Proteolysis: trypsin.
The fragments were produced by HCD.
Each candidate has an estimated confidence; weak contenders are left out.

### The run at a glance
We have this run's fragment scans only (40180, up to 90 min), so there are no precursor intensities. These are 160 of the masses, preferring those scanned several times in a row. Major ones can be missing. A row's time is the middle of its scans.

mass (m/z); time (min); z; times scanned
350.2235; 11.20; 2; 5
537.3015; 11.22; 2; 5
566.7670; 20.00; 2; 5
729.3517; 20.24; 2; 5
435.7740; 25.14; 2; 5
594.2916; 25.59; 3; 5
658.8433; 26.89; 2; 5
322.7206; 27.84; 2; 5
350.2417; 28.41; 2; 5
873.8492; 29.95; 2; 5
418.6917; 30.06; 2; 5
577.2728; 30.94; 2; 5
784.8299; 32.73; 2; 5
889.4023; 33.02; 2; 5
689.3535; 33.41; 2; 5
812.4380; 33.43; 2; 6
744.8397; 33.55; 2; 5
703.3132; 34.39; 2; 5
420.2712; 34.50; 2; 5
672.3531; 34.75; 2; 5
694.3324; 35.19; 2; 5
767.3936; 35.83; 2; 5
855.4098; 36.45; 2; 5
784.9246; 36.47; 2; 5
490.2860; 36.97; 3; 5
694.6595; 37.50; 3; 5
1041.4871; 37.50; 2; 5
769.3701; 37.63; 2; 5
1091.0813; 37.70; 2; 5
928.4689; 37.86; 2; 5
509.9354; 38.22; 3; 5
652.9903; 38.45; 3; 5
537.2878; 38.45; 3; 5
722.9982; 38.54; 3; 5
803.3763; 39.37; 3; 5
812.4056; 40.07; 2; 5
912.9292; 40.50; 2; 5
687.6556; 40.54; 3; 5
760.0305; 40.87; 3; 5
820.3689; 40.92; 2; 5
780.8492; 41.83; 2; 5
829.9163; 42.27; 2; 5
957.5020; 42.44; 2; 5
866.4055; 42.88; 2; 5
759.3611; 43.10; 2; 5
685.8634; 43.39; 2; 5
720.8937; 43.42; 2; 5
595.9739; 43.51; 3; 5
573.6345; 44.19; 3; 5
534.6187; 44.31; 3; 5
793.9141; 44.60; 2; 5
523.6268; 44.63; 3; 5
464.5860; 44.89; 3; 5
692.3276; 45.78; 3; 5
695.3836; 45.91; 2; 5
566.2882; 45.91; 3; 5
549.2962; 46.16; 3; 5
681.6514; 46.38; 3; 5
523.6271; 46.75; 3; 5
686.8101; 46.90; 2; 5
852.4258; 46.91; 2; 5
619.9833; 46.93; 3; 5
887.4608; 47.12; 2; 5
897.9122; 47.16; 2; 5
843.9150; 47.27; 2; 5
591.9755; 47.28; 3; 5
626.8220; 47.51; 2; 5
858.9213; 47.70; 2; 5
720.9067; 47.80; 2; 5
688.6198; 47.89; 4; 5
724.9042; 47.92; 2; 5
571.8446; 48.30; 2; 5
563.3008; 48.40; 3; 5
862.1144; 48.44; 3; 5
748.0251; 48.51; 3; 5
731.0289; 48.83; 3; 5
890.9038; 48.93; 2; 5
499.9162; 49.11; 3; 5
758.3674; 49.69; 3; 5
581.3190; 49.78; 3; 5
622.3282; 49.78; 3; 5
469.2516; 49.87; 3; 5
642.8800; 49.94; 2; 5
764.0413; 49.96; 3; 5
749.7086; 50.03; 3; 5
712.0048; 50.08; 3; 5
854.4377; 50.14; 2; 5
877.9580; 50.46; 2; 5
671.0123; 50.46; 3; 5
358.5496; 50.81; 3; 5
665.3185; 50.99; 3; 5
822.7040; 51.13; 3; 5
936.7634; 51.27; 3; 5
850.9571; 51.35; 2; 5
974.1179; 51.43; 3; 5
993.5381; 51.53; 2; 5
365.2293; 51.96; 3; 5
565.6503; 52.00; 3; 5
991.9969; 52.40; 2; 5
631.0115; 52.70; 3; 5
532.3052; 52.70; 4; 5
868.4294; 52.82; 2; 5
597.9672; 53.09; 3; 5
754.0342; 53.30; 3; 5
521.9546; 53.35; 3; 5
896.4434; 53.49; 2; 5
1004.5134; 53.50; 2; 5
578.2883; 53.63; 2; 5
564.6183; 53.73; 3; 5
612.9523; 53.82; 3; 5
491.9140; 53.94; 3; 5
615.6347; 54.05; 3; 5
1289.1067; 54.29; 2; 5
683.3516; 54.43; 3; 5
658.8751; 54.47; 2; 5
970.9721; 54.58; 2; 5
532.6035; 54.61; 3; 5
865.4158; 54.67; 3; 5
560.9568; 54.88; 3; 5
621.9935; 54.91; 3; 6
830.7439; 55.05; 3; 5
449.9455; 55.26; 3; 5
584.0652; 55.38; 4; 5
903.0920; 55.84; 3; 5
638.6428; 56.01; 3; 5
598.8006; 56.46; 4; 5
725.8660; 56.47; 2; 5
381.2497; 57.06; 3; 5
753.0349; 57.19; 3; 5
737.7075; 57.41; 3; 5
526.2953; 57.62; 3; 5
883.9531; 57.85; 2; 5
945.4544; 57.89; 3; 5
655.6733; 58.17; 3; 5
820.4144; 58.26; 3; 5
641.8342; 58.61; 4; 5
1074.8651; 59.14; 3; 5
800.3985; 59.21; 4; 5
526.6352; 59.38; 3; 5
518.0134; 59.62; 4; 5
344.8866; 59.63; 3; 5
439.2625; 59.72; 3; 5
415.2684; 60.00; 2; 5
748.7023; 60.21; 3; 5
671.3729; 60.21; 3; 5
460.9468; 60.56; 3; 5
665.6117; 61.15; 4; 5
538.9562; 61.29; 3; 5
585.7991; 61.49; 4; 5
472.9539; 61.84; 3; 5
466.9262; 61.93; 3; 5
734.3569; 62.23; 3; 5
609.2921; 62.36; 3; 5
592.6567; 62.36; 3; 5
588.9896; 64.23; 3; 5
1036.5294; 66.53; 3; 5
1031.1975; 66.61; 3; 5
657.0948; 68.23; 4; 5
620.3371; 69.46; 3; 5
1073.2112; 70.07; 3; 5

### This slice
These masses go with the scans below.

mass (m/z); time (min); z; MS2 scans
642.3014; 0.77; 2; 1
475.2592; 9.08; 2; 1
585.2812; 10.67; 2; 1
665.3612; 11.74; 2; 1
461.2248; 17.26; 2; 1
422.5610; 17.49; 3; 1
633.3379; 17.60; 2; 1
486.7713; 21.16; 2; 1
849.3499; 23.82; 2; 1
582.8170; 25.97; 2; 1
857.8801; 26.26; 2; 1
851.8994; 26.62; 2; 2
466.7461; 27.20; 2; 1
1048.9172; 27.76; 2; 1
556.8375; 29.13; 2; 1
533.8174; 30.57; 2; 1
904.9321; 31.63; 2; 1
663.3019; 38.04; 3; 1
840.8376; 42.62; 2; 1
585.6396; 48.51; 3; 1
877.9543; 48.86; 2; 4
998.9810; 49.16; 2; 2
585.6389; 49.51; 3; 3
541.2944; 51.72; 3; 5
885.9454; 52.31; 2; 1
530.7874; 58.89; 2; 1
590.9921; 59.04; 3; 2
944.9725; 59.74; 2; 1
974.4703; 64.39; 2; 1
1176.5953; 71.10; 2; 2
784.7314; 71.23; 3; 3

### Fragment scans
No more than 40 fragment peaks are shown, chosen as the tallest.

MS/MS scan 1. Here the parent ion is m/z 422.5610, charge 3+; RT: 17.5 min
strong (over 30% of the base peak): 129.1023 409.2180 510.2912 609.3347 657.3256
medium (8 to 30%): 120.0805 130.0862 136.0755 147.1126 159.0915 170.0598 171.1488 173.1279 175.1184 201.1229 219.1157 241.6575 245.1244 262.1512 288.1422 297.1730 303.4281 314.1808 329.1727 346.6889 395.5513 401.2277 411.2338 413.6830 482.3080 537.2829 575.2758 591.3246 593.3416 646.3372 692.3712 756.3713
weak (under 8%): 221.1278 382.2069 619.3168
Top hit: KAGGPVM[+15.9949]VTFSR
Confidence: 0.99
Fragment annotation:
120.0805 b3-H2O²⁺
175.1184 y1
245.1244 y2-NH3
262.1512 y2
314.1808 b4
329.1727 b7²⁺
401.2277 p-CH4SO³⁺
409.2180 y3
411.2338 b5
591.3246 y5-H2O
593.3416 b7-CH4SO
609.3347 y5
692.3712 y6-CH4SO
756.3713 y6

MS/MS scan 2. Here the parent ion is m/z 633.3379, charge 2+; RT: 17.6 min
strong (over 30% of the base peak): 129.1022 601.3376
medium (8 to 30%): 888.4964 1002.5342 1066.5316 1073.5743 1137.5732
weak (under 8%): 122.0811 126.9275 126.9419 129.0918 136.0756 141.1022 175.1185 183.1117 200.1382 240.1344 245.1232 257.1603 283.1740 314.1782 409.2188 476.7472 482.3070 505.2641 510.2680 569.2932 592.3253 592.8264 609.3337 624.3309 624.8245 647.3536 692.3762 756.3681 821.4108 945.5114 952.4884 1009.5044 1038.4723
The same neutral mass as scan 1, at another charge and at about the same time. Shared peaks include that scan's b4, y1, y3, y5 and y6.
Top hit: KAGGPVM[+15.9949]VTFSR
Confidence: 0.99
Fragment annotation:
175.1185 y1
183.1117 b2-NH3
200.1382 b2
240.1344 b3-NH3
245.1232 y2-NH3
257.1603 b3
314.1782 b4
409.2188 y3
476.7472 y8²⁺
505.2641 y9²⁺
510.2680 y4
569.2932 y11²⁺
601.3376 p-CH4SO²⁺
609.3337 y5
624.3309 p-H2O²⁺
624.8245 p-NH3²⁺
756.3681 y6
888.4964 y8-CH4SO
945.5114 y9-CH4SO
952.4884 y8
1002.5342 y10-CH4SO
1009.5044 y9
1066.5316 y10
1073.5743 y11-CH4SO
1137.5732 y11

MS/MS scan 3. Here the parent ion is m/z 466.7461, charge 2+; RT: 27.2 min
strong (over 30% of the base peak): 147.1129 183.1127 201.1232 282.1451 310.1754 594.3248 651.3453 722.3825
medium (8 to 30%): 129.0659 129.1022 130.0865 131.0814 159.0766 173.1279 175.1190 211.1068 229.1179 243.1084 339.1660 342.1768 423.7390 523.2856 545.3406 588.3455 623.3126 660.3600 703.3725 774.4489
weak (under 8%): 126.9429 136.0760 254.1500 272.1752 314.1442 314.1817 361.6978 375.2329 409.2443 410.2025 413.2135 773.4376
Top hit: [-17.0265]-QVAGANVYK
Confidence: 0.99
Fragment annotation:
129.0659 int(AG)
129.1022 y1-H2O
130.0865 y1-NH3
136.0760 imm Y
147.1129 y1
183.1127 a2
211.1068 b2
243.1084 int(GAN)
254.1500 a3
282.1451 b3
310.1754 y2
314.1442 int(AGAN)
339.1660 b4
342.1768 int(GANV)
361.6978 y7²⁺
409.2443 y3
410.2025 b5
523.2856 y4
594.3248 y5
623.3126 b7
651.3453 y6
722.3825 y7

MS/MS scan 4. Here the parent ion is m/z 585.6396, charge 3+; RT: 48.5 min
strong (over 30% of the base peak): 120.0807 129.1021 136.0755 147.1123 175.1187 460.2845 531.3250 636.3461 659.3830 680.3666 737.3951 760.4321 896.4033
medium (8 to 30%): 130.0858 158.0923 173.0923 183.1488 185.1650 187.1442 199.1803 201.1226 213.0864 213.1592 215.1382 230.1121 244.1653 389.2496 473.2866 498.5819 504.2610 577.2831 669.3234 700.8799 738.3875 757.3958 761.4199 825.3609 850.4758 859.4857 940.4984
Top hit: LAM[+15.9949]M[+15.9949]AFAGAVTQAALTR
Confidence: 0.90
Fragment annotation:
120.0807 imm F
158.0923 y1-NH3
175.1187 y1
187.1442 int(LT-CO)
201.1226 int(VT)
215.1382 int(LT)
230.1121 int(TQ)
389.2496 y3
460.2845 y4
531.3250 y5
659.3830 y6
760.4321 y7
825.3609 b8
896.4033 b9

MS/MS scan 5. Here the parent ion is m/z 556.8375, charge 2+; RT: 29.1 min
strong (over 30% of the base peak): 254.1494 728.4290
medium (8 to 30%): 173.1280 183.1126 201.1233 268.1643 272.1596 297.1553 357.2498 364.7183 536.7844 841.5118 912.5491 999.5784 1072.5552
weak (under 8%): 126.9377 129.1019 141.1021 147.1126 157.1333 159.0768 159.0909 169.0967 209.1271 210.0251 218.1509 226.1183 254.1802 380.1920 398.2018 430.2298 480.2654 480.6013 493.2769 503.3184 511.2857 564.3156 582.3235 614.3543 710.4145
Top hit: ISALPQATIAK
Confidence: 0.99
Fragment annotation:
129.1019 y1-H2O
147.1126 y1
159.0768 int(SA)
173.1280 a2
183.1126 b2-H2O
201.1233 b2
218.1509 y2
226.1183 int(PQ)
254.1494 b3-H2O
272.1596 b3
297.1553 int(PQA)
364.7183 y7²⁺
398.2018 int(PQAT)
503.3184 y5
511.2857 int(PQATI)
582.3235 int(PQATIA)
614.3543 y6-NH3
710.4145 y7-H2O
728.4290 y7
841.5118 y8
912.5491 y9
999.5784 y10

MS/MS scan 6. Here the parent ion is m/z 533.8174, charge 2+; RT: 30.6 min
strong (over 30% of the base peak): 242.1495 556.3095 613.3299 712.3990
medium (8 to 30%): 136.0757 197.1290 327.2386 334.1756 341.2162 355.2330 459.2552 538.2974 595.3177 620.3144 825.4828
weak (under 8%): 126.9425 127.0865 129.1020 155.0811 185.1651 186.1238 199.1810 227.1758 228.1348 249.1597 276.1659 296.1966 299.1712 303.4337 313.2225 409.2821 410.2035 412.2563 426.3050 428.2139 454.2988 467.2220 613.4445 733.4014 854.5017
Top hit: GALLVGPPGTGK
Confidence: 0.90
Fragment annotation:
127.0865 int(GP-CO)
129.1020 y1-H2O
155.0811 int(GP)
186.1238 y2-H2O
199.1810 int(LL-CO)
227.1758 int(LL)
242.1495 b3
327.2386 a4
355.2330 b4
410.2035 int(PPGTG)
426.3050 a5
454.2988 b5
459.2552 y5
538.2974 y6-H2O
556.3095 y6
595.3177 y7-H2O
613.3299 y7
712.3990 y8
825.4828 y9

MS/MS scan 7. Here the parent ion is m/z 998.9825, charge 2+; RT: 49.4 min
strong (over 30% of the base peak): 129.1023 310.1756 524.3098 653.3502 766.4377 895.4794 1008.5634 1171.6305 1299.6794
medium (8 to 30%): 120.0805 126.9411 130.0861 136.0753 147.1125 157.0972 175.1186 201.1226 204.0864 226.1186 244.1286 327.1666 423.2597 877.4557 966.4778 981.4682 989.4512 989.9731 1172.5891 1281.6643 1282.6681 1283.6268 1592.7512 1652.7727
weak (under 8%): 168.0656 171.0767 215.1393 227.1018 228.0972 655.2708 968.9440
Top hit: unknown

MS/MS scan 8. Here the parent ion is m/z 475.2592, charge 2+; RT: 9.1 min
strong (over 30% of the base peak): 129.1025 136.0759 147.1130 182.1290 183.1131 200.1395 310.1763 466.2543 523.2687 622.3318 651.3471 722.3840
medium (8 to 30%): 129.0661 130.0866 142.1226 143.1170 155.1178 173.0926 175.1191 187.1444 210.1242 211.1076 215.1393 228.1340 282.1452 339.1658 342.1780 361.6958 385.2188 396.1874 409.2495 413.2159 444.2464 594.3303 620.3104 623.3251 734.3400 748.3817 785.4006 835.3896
Relative to scan 3, the neutral mass is about 17.03 Da heavier. Recurring here: scan 3's y1, y2, y3, y5, y6, y7 and y7²⁺. Shifted by that mass: that scan's b2 to 228.1340.
Top hit: QVAGANVYK
Confidence: 0.99
Fragment annotation:
129.0661 int(AG)
129.1025 y1-H2O
130.0866 y1-NH3
136.0759 imm Y
147.1130 y1
200.1395 a2
210.1242 b2-H2O
211.1076 b2-NH3
228.1340 b2
282.1452 b3-NH3
310.1763 y2
339.1658 b4-NH3
342.1780 int(GANV)
361.6958 y7²⁺
409.2495 y3
466.2543 p-H2O²⁺
523.2687 b6-H2O
594.3303 y5
622.3318 b7-H2O
651.3471 y6
722.3840 y7
785.4006 b8-H2O

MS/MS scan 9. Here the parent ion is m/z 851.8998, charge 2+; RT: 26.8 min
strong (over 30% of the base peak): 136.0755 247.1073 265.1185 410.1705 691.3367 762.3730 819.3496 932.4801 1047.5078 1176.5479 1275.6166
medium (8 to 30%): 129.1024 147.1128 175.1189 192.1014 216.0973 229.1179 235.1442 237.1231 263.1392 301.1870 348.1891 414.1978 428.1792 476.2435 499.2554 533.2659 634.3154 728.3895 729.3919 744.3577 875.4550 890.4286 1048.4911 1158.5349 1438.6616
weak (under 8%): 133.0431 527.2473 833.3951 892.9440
Top hit: unidentified

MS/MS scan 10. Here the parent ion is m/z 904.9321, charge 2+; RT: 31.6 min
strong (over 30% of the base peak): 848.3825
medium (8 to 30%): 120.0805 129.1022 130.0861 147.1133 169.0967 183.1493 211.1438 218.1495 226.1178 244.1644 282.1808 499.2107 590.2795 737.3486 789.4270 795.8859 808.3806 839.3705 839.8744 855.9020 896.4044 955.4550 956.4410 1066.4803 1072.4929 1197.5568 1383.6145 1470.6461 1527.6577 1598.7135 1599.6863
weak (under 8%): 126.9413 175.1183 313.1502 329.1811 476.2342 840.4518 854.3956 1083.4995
Top hit: IPAGSGENQFAFNEEAK
Confidence: 0.90
Fragment annotation:
120.0805 imm F
129.1022 y1-H2O
130.0861 y1-NH3
147.1133 y1
169.0967 int(PA)
183.1493 a2
211.1438 b2
218.1495 y2
226.1178 int(PAG)
282.1808 b3
313.1502 int(PAGS)
329.1811 y3-H2O
476.2342 y4
499.2107 int(PAGSGE)
590.2795 y5
737.3486 y6
808.3806 y7
839.3705 y16-H2O²⁺
839.8744 y16-NH3²⁺
848.3825 y16²⁺
854.3956 b9
896.4044 p-NH3²⁺
955.4550 y8
1066.4803 y9-NH3
1072.4929 b11
1083.4995 y9
1197.5568 y10
1383.6145 y12
1470.6461 y13
1527.6577 y14
1598.7135 y15

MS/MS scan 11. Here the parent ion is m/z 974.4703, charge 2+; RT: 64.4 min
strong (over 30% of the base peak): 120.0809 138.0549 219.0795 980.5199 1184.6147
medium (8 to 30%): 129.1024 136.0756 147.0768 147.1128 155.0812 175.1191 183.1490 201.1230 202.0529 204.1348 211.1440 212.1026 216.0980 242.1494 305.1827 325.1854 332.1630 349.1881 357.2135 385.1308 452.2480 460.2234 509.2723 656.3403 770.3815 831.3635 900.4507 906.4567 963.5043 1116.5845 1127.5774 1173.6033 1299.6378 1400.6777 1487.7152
Top hit: no reliable match

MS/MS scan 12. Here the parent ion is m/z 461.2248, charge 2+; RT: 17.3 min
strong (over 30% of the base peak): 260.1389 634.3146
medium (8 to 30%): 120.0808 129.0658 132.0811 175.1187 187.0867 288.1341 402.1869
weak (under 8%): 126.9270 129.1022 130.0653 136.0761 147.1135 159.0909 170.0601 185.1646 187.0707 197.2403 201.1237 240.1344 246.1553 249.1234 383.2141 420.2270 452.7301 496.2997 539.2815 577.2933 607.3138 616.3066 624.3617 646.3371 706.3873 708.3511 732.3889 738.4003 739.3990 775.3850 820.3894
Top hit: TWGDSSIR
Confidence: 0.98
Fragment annotation:
159.0909 imm W
175.1187 y1
201.1237 int(SI)
260.1389 a2
288.1341 b2
402.1869 y7-NH3²⁺
577.2933 y5
616.3066 y6-H2O
634.3146 y6
820.3894 y7

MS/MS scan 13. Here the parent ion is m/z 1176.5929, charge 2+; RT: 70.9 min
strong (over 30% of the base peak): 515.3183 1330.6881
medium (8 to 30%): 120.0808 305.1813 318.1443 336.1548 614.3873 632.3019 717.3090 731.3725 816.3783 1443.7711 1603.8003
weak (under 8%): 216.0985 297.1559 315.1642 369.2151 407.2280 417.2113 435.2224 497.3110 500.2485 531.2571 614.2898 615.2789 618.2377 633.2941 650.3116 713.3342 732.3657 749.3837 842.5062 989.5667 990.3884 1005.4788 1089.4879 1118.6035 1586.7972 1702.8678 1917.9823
Top hit: TSFVNTVC[+57.0215]LPDEFEVVPIGTK
Confidence: 0.99
Fragment annotation:
120.0808 imm F
216.0985 int(NT)
297.1559 int(VNT-H2O)
305.1813 y3
315.1642 int(VNT)
318.1443 b3-H2O
336.1548 b3
369.2151 int(PIGT)
407.2280 a4
417.2113 b4-H2O
435.2224 b4
497.3110 y5-H2O
515.3183 y5
531.2571 b5-H2O
614.3873 y6
618.2377 int(PDEFE)
632.3019 b6-H2O
650.3116 b6
717.3090 int(PDEFEV)
731.3725 b7-H2O
749.3837 b7
989.5667 y9
1005.4788 b9-NH3
1118.6035 y10
1330.6881 y12
1443.7711 y13
1603.8003 y14
1702.8678 y15

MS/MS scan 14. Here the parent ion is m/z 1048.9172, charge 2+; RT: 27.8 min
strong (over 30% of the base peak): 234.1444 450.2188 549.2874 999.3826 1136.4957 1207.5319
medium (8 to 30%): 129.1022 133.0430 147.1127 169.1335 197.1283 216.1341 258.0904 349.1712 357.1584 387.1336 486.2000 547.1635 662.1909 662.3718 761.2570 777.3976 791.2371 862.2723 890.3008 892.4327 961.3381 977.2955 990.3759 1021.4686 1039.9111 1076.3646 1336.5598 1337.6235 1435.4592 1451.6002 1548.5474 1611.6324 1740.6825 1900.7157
Top hit: VPC[+57.0215]EC[+57.0215]DEADEDDLVTDSK
Confidence: 0.99
Fragment annotation:
129.1022 y1-H2O
133.0430 imm C(cam)
147.1127 y1
169.1335 a2
197.1283 b2
216.1341 y2-H2O
234.1444 y2
258.0904 int(PC[+57.0215])
349.1712 y3
357.1584 b3
387.1336 int(PC[+57.0215]E)
450.2188 y4
486.2000 b4
547.1635 int(PC[+57.0215]EC[+57.0215])
549.2874 y5
662.1909 int(PC[+57.0215]EC[+57.0215]D)
662.3718 y6
761.2570 b6
777.3976 y7
791.2371 int(PC[+57.0215]EC[+57.0215]DE)
890.3008 b7
892.4327 y8
961.3381 b8
990.3759 y17-H2O²⁺
999.3826 y17²⁺
1021.4686 y9
1039.9111 p-H2O²⁺
1076.3646 b9
1136.4957 y10
1207.5319 y11
1435.4592 b12
1451.6002 y13
1548.5474 b13
1611.6324 y14
1740.6825 y15
1900.7157 y16

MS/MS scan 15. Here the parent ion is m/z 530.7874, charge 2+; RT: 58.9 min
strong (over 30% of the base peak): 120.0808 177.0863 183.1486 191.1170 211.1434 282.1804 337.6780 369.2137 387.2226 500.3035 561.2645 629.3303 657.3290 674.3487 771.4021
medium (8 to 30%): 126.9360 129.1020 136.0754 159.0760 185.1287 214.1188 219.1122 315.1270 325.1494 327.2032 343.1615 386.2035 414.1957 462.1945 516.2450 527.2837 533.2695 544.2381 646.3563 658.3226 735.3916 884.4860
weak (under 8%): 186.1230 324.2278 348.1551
Top hit: FAENVLPLAS
Confidence: 0.99
Fragment annotation:
120.0808 imm F
159.0760 y2-H2O
177.0863 y2
183.1486 int(LP-CO)
185.1287 int(LA)
186.1230 int(NV-CO)
191.1170 a2
211.1434 int(LP)
214.1188 int(NV)
219.1122 b2
282.1804 int(PLA)
315.1270 int(AEN)
324.2278 int(LPL)
325.1494 int(ENV-H2O)
327.2032 int(NVL)
343.1615 int(ENV)
348.1551 b3
369.2137 y4-H2O
387.2226 y4
414.1957 int(AENV)
462.1945 b4
500.3035 y5
533.2695 a5
544.2381 b5-NH3
561.2645 b5
646.3563 a6
674.3487 b6
771.4021 b7
884.4860 b8

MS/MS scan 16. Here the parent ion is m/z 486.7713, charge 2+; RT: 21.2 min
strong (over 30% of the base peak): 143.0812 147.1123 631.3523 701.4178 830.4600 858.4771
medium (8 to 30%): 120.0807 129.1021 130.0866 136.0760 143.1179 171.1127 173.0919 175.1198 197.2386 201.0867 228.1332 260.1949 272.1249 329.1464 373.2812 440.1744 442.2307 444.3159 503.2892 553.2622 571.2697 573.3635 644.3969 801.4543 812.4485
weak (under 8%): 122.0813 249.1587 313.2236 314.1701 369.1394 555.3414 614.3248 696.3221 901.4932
Top hit: AAEGAEALIK
Confidence: 0.99
Fragment annotation:
129.1021 y1-H2O
130.0866 y1-NH3
143.0812 b2
147.1123 y1
173.0919 int(AE-CO)
201.0867 int(AE)
260.1949 y2
272.1249 b3
314.1701 int(EAL)
329.1464 b4
373.2812 y3
444.3159 y4
555.3414 y5-H2O
573.3635 y5
644.3969 y6
701.4178 y7
812.4485 y8-H2O
830.4600 y8
901.4932 y9

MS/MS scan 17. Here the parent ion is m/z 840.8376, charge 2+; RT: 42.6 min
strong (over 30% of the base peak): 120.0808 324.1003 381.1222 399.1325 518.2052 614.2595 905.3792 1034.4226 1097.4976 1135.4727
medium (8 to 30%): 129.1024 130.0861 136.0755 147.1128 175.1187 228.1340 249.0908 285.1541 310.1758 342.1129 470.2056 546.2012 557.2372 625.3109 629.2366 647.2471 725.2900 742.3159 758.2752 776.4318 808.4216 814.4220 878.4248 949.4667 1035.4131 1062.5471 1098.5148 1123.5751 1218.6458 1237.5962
Top hit: C[+39.9949]PTGFTEYQGSC[+57.0215]YK
Confidence: 0.70
Fragment annotation:
120.0808 imm F
129.1024 y1-H2O
130.0861 y1-NH3
136.0755 imm Y
147.1128 y1
310.1758 y2
324.1003 b3-H2O
342.1129 b3
381.1222 b4-H2O
399.1325 b4
470.2056 y3
518.2052 a5
546.2012 b5
557.2372 y4
614.2595 y5
629.2366 b6-H2O
647.2471 b6
725.2900 y6-NH3
742.3159 y6
758.2752 b7-H2O
905.3792 y7
1034.4226 y8
1135.4727 y9

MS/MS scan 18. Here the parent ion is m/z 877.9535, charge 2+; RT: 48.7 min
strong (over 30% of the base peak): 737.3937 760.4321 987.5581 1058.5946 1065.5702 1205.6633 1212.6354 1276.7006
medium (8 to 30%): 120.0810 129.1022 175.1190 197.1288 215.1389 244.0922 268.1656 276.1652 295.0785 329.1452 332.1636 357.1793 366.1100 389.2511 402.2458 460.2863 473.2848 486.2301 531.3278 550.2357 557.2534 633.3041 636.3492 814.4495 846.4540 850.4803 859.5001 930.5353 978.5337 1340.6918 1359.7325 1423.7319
The same neutral mass as scan 4, at another charge and at about the same time. Recurring here: scan 4's y1, y3, y4, y5 and y7.
Top hit: LAM[+15.9949]M[+15.9949]AFAGAVTQAALTR
Confidence: 0.99
Fragment annotation:
120.0810 imm F
175.1190 y1
197.1288 int(LT-H2O)
215.1389 int(LT)
268.1656 b3-CH4SO
276.1652 y2
295.0785 int(M[+15.9949]M[+15.9949])
332.1636 b3
389.2511 y3
460.2863 y4
531.3278 y5
550.2357 b5
633.3041 b6-CH4SO
760.4321 y7
859.5001 y8
930.5353 y9
987.5581 y10
1058.5946 y11
1205.6633 y12
1276.7006 y13
1359.7325 y14-CH4SO
1423.7319 y14

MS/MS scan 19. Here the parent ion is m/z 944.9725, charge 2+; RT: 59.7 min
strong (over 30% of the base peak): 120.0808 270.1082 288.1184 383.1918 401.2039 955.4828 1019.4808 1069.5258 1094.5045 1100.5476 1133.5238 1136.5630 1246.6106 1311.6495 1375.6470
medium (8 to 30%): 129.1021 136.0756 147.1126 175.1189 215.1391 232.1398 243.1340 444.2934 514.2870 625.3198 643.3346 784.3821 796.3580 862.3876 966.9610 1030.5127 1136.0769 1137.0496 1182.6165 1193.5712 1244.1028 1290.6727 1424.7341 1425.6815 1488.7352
Top hit: DATLIEINPM[+15.9949]SEDVLGR
Confidence: 0.99
Fragment annotation:
175.1189 y1
215.1391 int(TL)
232.1398 y2
243.1340 int(IE)
270.1082 b3-H2O
288.1184 b3
383.1918 b4-H2O
401.2039 b4
444.2934 y4
514.2870 b5
625.3198 b6-H2O
643.3346 b6
955.4828 y9-CH4SO
1019.4808 y9
1069.5258 y10-CH4SO
1133.5238 y10
1182.6165 y11-CH4SO
1246.6106 y11
1311.6495 y12-CH4SO
1375.6470 y12
1424.7341 y13-CH4SO
1488.7352 y13

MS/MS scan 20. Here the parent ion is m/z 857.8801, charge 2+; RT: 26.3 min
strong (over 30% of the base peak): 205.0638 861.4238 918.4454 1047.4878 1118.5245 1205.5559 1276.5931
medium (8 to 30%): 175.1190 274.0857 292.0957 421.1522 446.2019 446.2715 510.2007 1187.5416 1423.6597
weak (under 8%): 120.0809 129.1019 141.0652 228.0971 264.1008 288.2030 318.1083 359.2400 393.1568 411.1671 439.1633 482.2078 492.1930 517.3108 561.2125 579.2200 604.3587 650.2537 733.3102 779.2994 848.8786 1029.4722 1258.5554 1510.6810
Top hit: M[+15.9949]GSFASAEGPC[+57.0215]SASALR
Confidence: 0.99
Fragment annotation:
120.0809 imm F
141.0652 b2-CH4SO
175.1190 y1
205.0638 b2
228.0971 b3-CH4SO
264.1008 a3
274.0857 b3-H2O
288.2030 y2
292.0957 b3
359.2400 y3
411.1671 a4
421.1522 b4-H2O
439.1633 b4
446.2019 b5-CH4SO
446.2715 y4
482.2078 a5
492.1930 b5-H2O
510.2007 b5
517.3108 y5
579.2200 b6-H2O
650.2537 b7-H2O
733.3102 b8-CH4SO
779.2994 b8-H2O
848.8786 p-H2O²⁺
861.4238 y8
918.4454 y9
1029.4722 y10-H2O
1047.4878 y10
1118.5245 y11
1187.5416 y12-H2O
1205.5559 y12
1276.5931 y13
1423.6597 y14
1510.6810 y15

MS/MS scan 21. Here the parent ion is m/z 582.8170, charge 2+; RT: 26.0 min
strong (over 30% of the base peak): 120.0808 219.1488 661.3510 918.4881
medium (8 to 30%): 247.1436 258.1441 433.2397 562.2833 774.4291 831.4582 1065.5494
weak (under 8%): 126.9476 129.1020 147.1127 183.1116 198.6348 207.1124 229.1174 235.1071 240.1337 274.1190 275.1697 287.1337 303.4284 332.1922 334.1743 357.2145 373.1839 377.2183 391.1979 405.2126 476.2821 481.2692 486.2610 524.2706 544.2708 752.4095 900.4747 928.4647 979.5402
Top hit: VFSGIVETGQK
Confidence: 0.65
Close rivals: VFSGLVETGQK [0.30]
Leucine and isoleucine cannot be told apart here.
Fragment annotation, taking the likeliest candidate:
120.0808 imm F
129.1020 y1-H2O
147.1127 y1
207.1124 int(FS-CO)
219.1488 a2
229.1174 int(VE)
235.1071 int(FS)
247.1436 b2
258.1441 y2-NH3
275.1697 y2
287.1337 int(TGQ)
332.1922 y3
334.1743 b3
357.2145 int(SGIV)
373.1839 b4-H2O
391.1979 b4
405.2126 int(FSGI)
433.2397 y4
524.2706 y10-H2O²⁺
544.2708 y5-H2O
562.2833 y5
661.3510 y6
774.4291 y7
831.4582 y8
900.4747 y9-H2O
918.4881 y9
1065.5494 y10

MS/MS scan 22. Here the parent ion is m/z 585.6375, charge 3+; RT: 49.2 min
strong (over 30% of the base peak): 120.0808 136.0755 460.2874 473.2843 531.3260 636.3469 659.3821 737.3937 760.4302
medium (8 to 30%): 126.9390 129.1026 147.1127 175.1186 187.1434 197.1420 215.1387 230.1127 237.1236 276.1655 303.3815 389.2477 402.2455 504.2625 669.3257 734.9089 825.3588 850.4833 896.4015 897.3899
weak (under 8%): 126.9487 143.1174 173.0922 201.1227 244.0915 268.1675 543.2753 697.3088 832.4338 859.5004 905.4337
Same neutral mass as scan 18, in a different charge state and at about the same time. Recurring here: scan 18's y1, y2, y3, y4, y5, y7 and y8.
Top hit: LAM[+15.9949]M[+15.9949]AFAGAVTQAALTR
Confidence: 0.99
Fragment annotation:
120.0808 imm F
175.1186 y1
268.1675 b3-CH4SO
276.1655 y2
389.2477 y3
460.2874 y4
531.3260 y5
659.3821 y6
697.3088 b6
760.4302 y7
825.3588 b8
859.5004 y8
896.4015 b9

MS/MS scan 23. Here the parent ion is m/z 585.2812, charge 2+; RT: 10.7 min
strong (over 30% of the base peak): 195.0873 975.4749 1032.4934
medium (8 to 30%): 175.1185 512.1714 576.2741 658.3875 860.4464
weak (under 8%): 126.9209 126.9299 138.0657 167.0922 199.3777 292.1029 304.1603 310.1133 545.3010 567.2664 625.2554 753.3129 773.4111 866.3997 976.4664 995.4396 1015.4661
Top hit: HGDLQSEEVR
Confidence: 0.75
Fragment annotation:
167.0922 a2
175.1185 y1
195.0873 b2
292.1029 b3-H2O
310.1133 b3
576.2741 p-H2O²⁺
860.4464 y7
975.4749 y8
995.4396 b9
1015.4661 y9-NH3
1032.4934 y9

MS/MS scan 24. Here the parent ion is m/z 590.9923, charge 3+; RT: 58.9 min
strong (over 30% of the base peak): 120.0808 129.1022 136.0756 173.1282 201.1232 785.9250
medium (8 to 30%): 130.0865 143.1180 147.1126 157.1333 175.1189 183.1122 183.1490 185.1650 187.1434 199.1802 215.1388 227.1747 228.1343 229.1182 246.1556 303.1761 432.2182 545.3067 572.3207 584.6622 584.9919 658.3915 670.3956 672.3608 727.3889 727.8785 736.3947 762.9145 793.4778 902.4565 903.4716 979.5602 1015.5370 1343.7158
Top hit: TVVQAEKLDELLEQR
Confidence: 0.99
Fragment annotation:
173.1282 a2
175.1189 y1
183.1122 b2-H2O
199.1802 int(LL-CO)
201.1232 b2
227.1747 int(LL)
228.1343 int(VQ)
229.1182 int(LD)
303.1761 y2
432.2182 y3
545.3067 y4
572.3207 y9²⁺
584.9919 p-H2O³⁺
658.3915 y5
672.3608 y11²⁺
727.3889 y12-H2O²⁺
727.8785 y12-NH3²⁺
736.3947 y12²⁺
785.9250 y13²⁺
902.4565 y7
1015.5370 y8
1343.7158 y11

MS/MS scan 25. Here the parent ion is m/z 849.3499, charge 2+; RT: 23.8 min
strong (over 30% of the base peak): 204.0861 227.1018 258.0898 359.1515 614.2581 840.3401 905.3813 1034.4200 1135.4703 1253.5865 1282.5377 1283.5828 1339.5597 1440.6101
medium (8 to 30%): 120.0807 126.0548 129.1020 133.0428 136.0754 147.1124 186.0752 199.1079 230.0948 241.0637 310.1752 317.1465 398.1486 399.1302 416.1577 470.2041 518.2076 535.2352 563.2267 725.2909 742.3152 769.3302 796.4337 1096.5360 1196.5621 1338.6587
Top hit: C[+57.0215]PTGFTEYQGSC[+57.0215]YK
Confidence: 0.99
Fragment annotation:
120.0807 imm F
129.1020 y1-H2O
133.0428 a1
136.0754 imm Y
147.1124 y1
199.1079 int(PT)
230.0948 a2
258.0898 b2
310.1752 y2
398.1486 b4-H2O
416.1577 b4
470.2041 y3
535.2352 a5
563.2267 b5
614.2581 y5
725.2909 y6-NH3
742.3152 y6
769.3302 y13²⁺
840.3401 p-H2O²⁺
905.3813 y7
1034.4200 y8
1135.4703 y9
1282.5377 y10
1339.5597 y11
1440.6101 y12

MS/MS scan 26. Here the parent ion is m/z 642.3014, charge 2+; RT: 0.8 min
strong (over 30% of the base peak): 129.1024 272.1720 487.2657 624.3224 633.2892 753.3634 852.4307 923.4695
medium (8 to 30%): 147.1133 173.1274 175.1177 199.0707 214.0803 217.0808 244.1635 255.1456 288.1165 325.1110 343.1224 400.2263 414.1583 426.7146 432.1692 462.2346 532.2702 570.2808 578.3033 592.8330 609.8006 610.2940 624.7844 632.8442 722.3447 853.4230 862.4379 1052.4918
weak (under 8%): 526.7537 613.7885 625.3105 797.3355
Top hit: GSSEAVEHSQPR
Confidence: 0.99
Fragment annotation:
175.1177 y1
199.0707 int(SE-H2O)
214.0803 b3-H2O
217.0808 int(SE)
255.1456 y2-NH3
272.1720 y2
288.1165 int(SEA)
343.1224 b4-H2O
400.2263 y3
414.1583 b5-H2O
426.7146 y7²⁺
432.1692 b5
462.2346 y8²⁺
487.2657 y4
526.7537 y9²⁺
570.2808 y10²⁺
613.7885 y11²⁺
624.3224 y5
633.2892 p-H2O²⁺
753.3634 y6
797.3355 b8
852.4307 y7
923.4695 y8
1052.4918 y9

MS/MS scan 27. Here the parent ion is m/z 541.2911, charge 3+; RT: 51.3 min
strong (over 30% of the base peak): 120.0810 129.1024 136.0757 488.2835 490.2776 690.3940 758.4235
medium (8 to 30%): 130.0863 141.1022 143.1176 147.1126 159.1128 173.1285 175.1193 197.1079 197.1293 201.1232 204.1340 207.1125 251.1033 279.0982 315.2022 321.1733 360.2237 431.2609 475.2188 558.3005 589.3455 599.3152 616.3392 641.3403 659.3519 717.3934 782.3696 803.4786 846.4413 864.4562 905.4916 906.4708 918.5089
Top hit: KPANFTVFTQGAGVGK
Confidence: 0.90
Fragment annotation:
120.0810 imm F
129.1024 y1-H2O
130.0863 y1-NH3
147.1126 y1
173.1285 int(TV-CO)
201.1232 int(TV)
204.1340 y2
321.1733 b6-H2O²⁺
360.2237 y4
431.2609 y5
488.2835 y6
558.3005 b5
599.3152 y7-NH3
616.3392 y7
641.3403 b6-H2O
659.3519 b6
717.3934 y8
758.4235 b7
846.4413 y9-H2O
864.4562 y9
905.4916 b8

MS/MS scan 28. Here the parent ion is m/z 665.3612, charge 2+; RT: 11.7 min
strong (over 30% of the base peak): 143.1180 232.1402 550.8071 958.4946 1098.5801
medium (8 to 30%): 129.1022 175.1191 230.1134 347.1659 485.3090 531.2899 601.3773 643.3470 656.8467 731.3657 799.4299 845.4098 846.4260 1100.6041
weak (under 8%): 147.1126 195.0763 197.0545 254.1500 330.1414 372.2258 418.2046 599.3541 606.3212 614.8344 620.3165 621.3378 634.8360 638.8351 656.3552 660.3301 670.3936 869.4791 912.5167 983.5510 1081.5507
Top hit: KRSLNAELAN[+0.9840]GR
Confidence: 0.90
Fragment annotation:
175.1191 y1
232.1402 y2
330.1414 y3-NH3
347.1659 y3
418.2046 y4
531.2899 y5
599.3541 b5
656.3552 p-H2O²⁺
656.8467 p-NH3²⁺
660.3301 y6
670.3936 b6
731.3657 y7
799.4299 b7
845.4098 y8
912.5167 b8
958.4946 y9
983.5510 b9
1081.5507 b10-NH3
1098.5801 b10

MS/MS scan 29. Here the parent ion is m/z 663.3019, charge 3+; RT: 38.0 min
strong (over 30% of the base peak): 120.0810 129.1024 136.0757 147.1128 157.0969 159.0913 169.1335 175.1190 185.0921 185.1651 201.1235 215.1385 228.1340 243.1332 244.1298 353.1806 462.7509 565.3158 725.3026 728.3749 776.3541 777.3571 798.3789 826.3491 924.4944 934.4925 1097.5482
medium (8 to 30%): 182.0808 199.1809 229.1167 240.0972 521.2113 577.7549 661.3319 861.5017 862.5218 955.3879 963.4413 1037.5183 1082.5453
Top hit: unassigned

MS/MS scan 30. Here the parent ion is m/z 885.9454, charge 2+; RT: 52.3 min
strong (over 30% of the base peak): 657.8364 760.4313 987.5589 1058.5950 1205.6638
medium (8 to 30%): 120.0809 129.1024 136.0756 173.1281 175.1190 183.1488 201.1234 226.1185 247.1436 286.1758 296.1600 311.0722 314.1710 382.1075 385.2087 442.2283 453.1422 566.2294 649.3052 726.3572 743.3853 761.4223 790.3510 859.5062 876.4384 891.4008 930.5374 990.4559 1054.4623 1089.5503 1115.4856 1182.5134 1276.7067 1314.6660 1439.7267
Against scan 18, this peptide measures about 15.98 Da heavier. The peaks in common include that scan's y1, y7, y8, y9, y10, y11, y12 and y13. Moved by the same mass: scan 18's b5 to 566.2294, y14 to 1439.7267.
Top hit: LAM[+15.9949]M[+31.9898]AFAGAVTQAALTR
Confidence: 0.90
Fragment annotation:
120.0809 imm F
173.1281 int(VT-CO)
175.1190 y1
201.1234 int(VT)
286.1758 int(ALT)
311.0722 int(M[+15.9949]M[+31.9898])
382.1075 int(AM[+15.9949]M[+31.9898])
566.2294 b5
649.3052 b6-CH4SO
760.4313 y7
859.5062 y8
930.5374 y9
987.5589 y10
1058.5950 y11
1205.6638 y12
1276.7067 y13
1439.7267 y14

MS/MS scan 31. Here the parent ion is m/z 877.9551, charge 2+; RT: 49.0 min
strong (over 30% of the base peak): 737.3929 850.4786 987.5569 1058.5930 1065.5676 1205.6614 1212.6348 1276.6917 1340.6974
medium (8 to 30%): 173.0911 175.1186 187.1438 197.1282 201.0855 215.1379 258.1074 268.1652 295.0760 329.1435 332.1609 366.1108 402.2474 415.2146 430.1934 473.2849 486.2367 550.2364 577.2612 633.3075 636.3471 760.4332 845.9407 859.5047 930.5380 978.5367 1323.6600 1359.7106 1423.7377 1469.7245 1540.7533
Same precursor as scan 18 and at about the same time. Recurring here: that scan's y7, y8, y9, y10, y11, y12, y13 and y14.
Top hit: LAM[+15.9949]M[+15.9949]AFAGAVTQAALTR
Confidence: 0.90
Fragment annotation:
175.1186 y1
268.1652 b3-CH4SO
332.1609 b3
486.2367 b5-CH4SO
550.2364 b5
633.3075 b6-CH4SO
760.4332 y7
859.5047 y8
930.5380 y9
987.5569 y10
1058.5930 y11
1205.6614 y12
1276.6917 y13
1423.7377 y14

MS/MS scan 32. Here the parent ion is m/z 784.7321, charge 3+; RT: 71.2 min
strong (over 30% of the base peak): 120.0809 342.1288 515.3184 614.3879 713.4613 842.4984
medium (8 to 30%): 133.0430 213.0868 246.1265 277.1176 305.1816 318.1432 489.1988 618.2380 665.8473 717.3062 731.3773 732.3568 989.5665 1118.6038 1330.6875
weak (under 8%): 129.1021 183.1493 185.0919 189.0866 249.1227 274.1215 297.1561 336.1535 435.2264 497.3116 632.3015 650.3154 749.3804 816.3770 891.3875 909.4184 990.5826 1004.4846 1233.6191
The same neutral mass as scan 13, at another charge and at about the same time. Recurring here: scan 13's b6, b7, y3, y5, y6, y9, y10 and y12.
Top hit: TSFVNTVC[+57.0215]LPDEFEVVPIGTK
Confidence: 0.99
Fragment annotation:
120.0809 imm F
129.1021 y1-H2O
133.0430 imm C(cam)
185.0919 int(PD-CO)
189.0866 b2
213.0868 int(PD)
246.1265 int(C[+57.0215]L-CO)
249.1227 int(EF-CO)
274.1215 int(C[+57.0215]L)
277.1176 int(EF)
305.1816 y3
318.1432 b3-H2O
336.1535 b3
342.1288 int(PDE)
435.2264 b4
489.1988 int(PDEF)
497.3116 y5-H2O
515.3184 y5
614.3879 y6
618.2380 int(PDEFE)
632.3015 b6-H2O
650.3154 b6
665.8473 y12²⁺
713.4613 y7
717.3062 int(PDEFEV)
731.3773 b7-H2O
732.3568 b7-NH3
749.3804 b7
842.4984 y8
909.4184 b8
989.5665 y9
1004.4846 b9-H2O
1118.6038 y10
1233.6191 y11
1330.6875 y12

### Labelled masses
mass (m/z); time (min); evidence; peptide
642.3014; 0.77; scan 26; GSSEAVEHSQPR
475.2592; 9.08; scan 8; QVAGANVYK
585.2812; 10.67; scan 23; HGDLQSEEVR (uncertain)
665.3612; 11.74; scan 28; KRSLNAELAN[+0.9840]GR
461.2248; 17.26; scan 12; TWGDSSIR
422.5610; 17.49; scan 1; KAGGPVM[+15.9949]VTFSR
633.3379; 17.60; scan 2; KAGGPVM[+15.9949]VTFSR
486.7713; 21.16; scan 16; AAEGAEALIK
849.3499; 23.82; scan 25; C[+57.0215]PTGFTEYQGSC[+57.0215]YK
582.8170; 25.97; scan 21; VFSGIVETGQK (I or L uncertain)
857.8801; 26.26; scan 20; M[+15.9949]GSFASAEGPC[+57.0215]SASALR
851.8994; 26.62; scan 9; no label
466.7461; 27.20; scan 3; [-17.0265]-QVAGANVYK
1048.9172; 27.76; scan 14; VPC[+57.0215]EC[+57.0215]DEADEDDLVTDSK
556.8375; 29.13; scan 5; ISALPQATIAK
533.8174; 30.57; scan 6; GALLVGPPGTGK
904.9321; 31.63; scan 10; IPAGSGENQFAFNEEAK
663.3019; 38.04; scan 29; no label
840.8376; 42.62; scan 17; C[+39.9949]PTGFTEYQGSC[+57.0215]YK (uncertain)
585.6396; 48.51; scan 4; LAM[+15.9949]M[+15.9949]AFAGAVTQAALTR
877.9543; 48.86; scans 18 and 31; LAM[+15.9949]M[+15.9949]AFAGAVTQAALTR
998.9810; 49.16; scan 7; no label
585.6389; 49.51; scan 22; LAM[+15.9949]M[+15.9949]AFAGAVTQAALTR
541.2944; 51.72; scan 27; KPANFTVFTQGAGVGK
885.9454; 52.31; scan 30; LAM[+15.9949]M[+31.9898]AFAGAVTQAALTR
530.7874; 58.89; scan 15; FAENVLPLAS
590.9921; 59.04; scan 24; TVVQAEKLDELLEQR
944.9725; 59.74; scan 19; DATLIEINPM[+15.9949]SEDVLGR
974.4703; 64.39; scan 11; no label
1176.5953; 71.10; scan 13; TSFVNTVC[+57.0215]LPDEFEVVPIGTK
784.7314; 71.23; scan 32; TSFVNTVC[+57.0215]LPDEFEVVPIGTK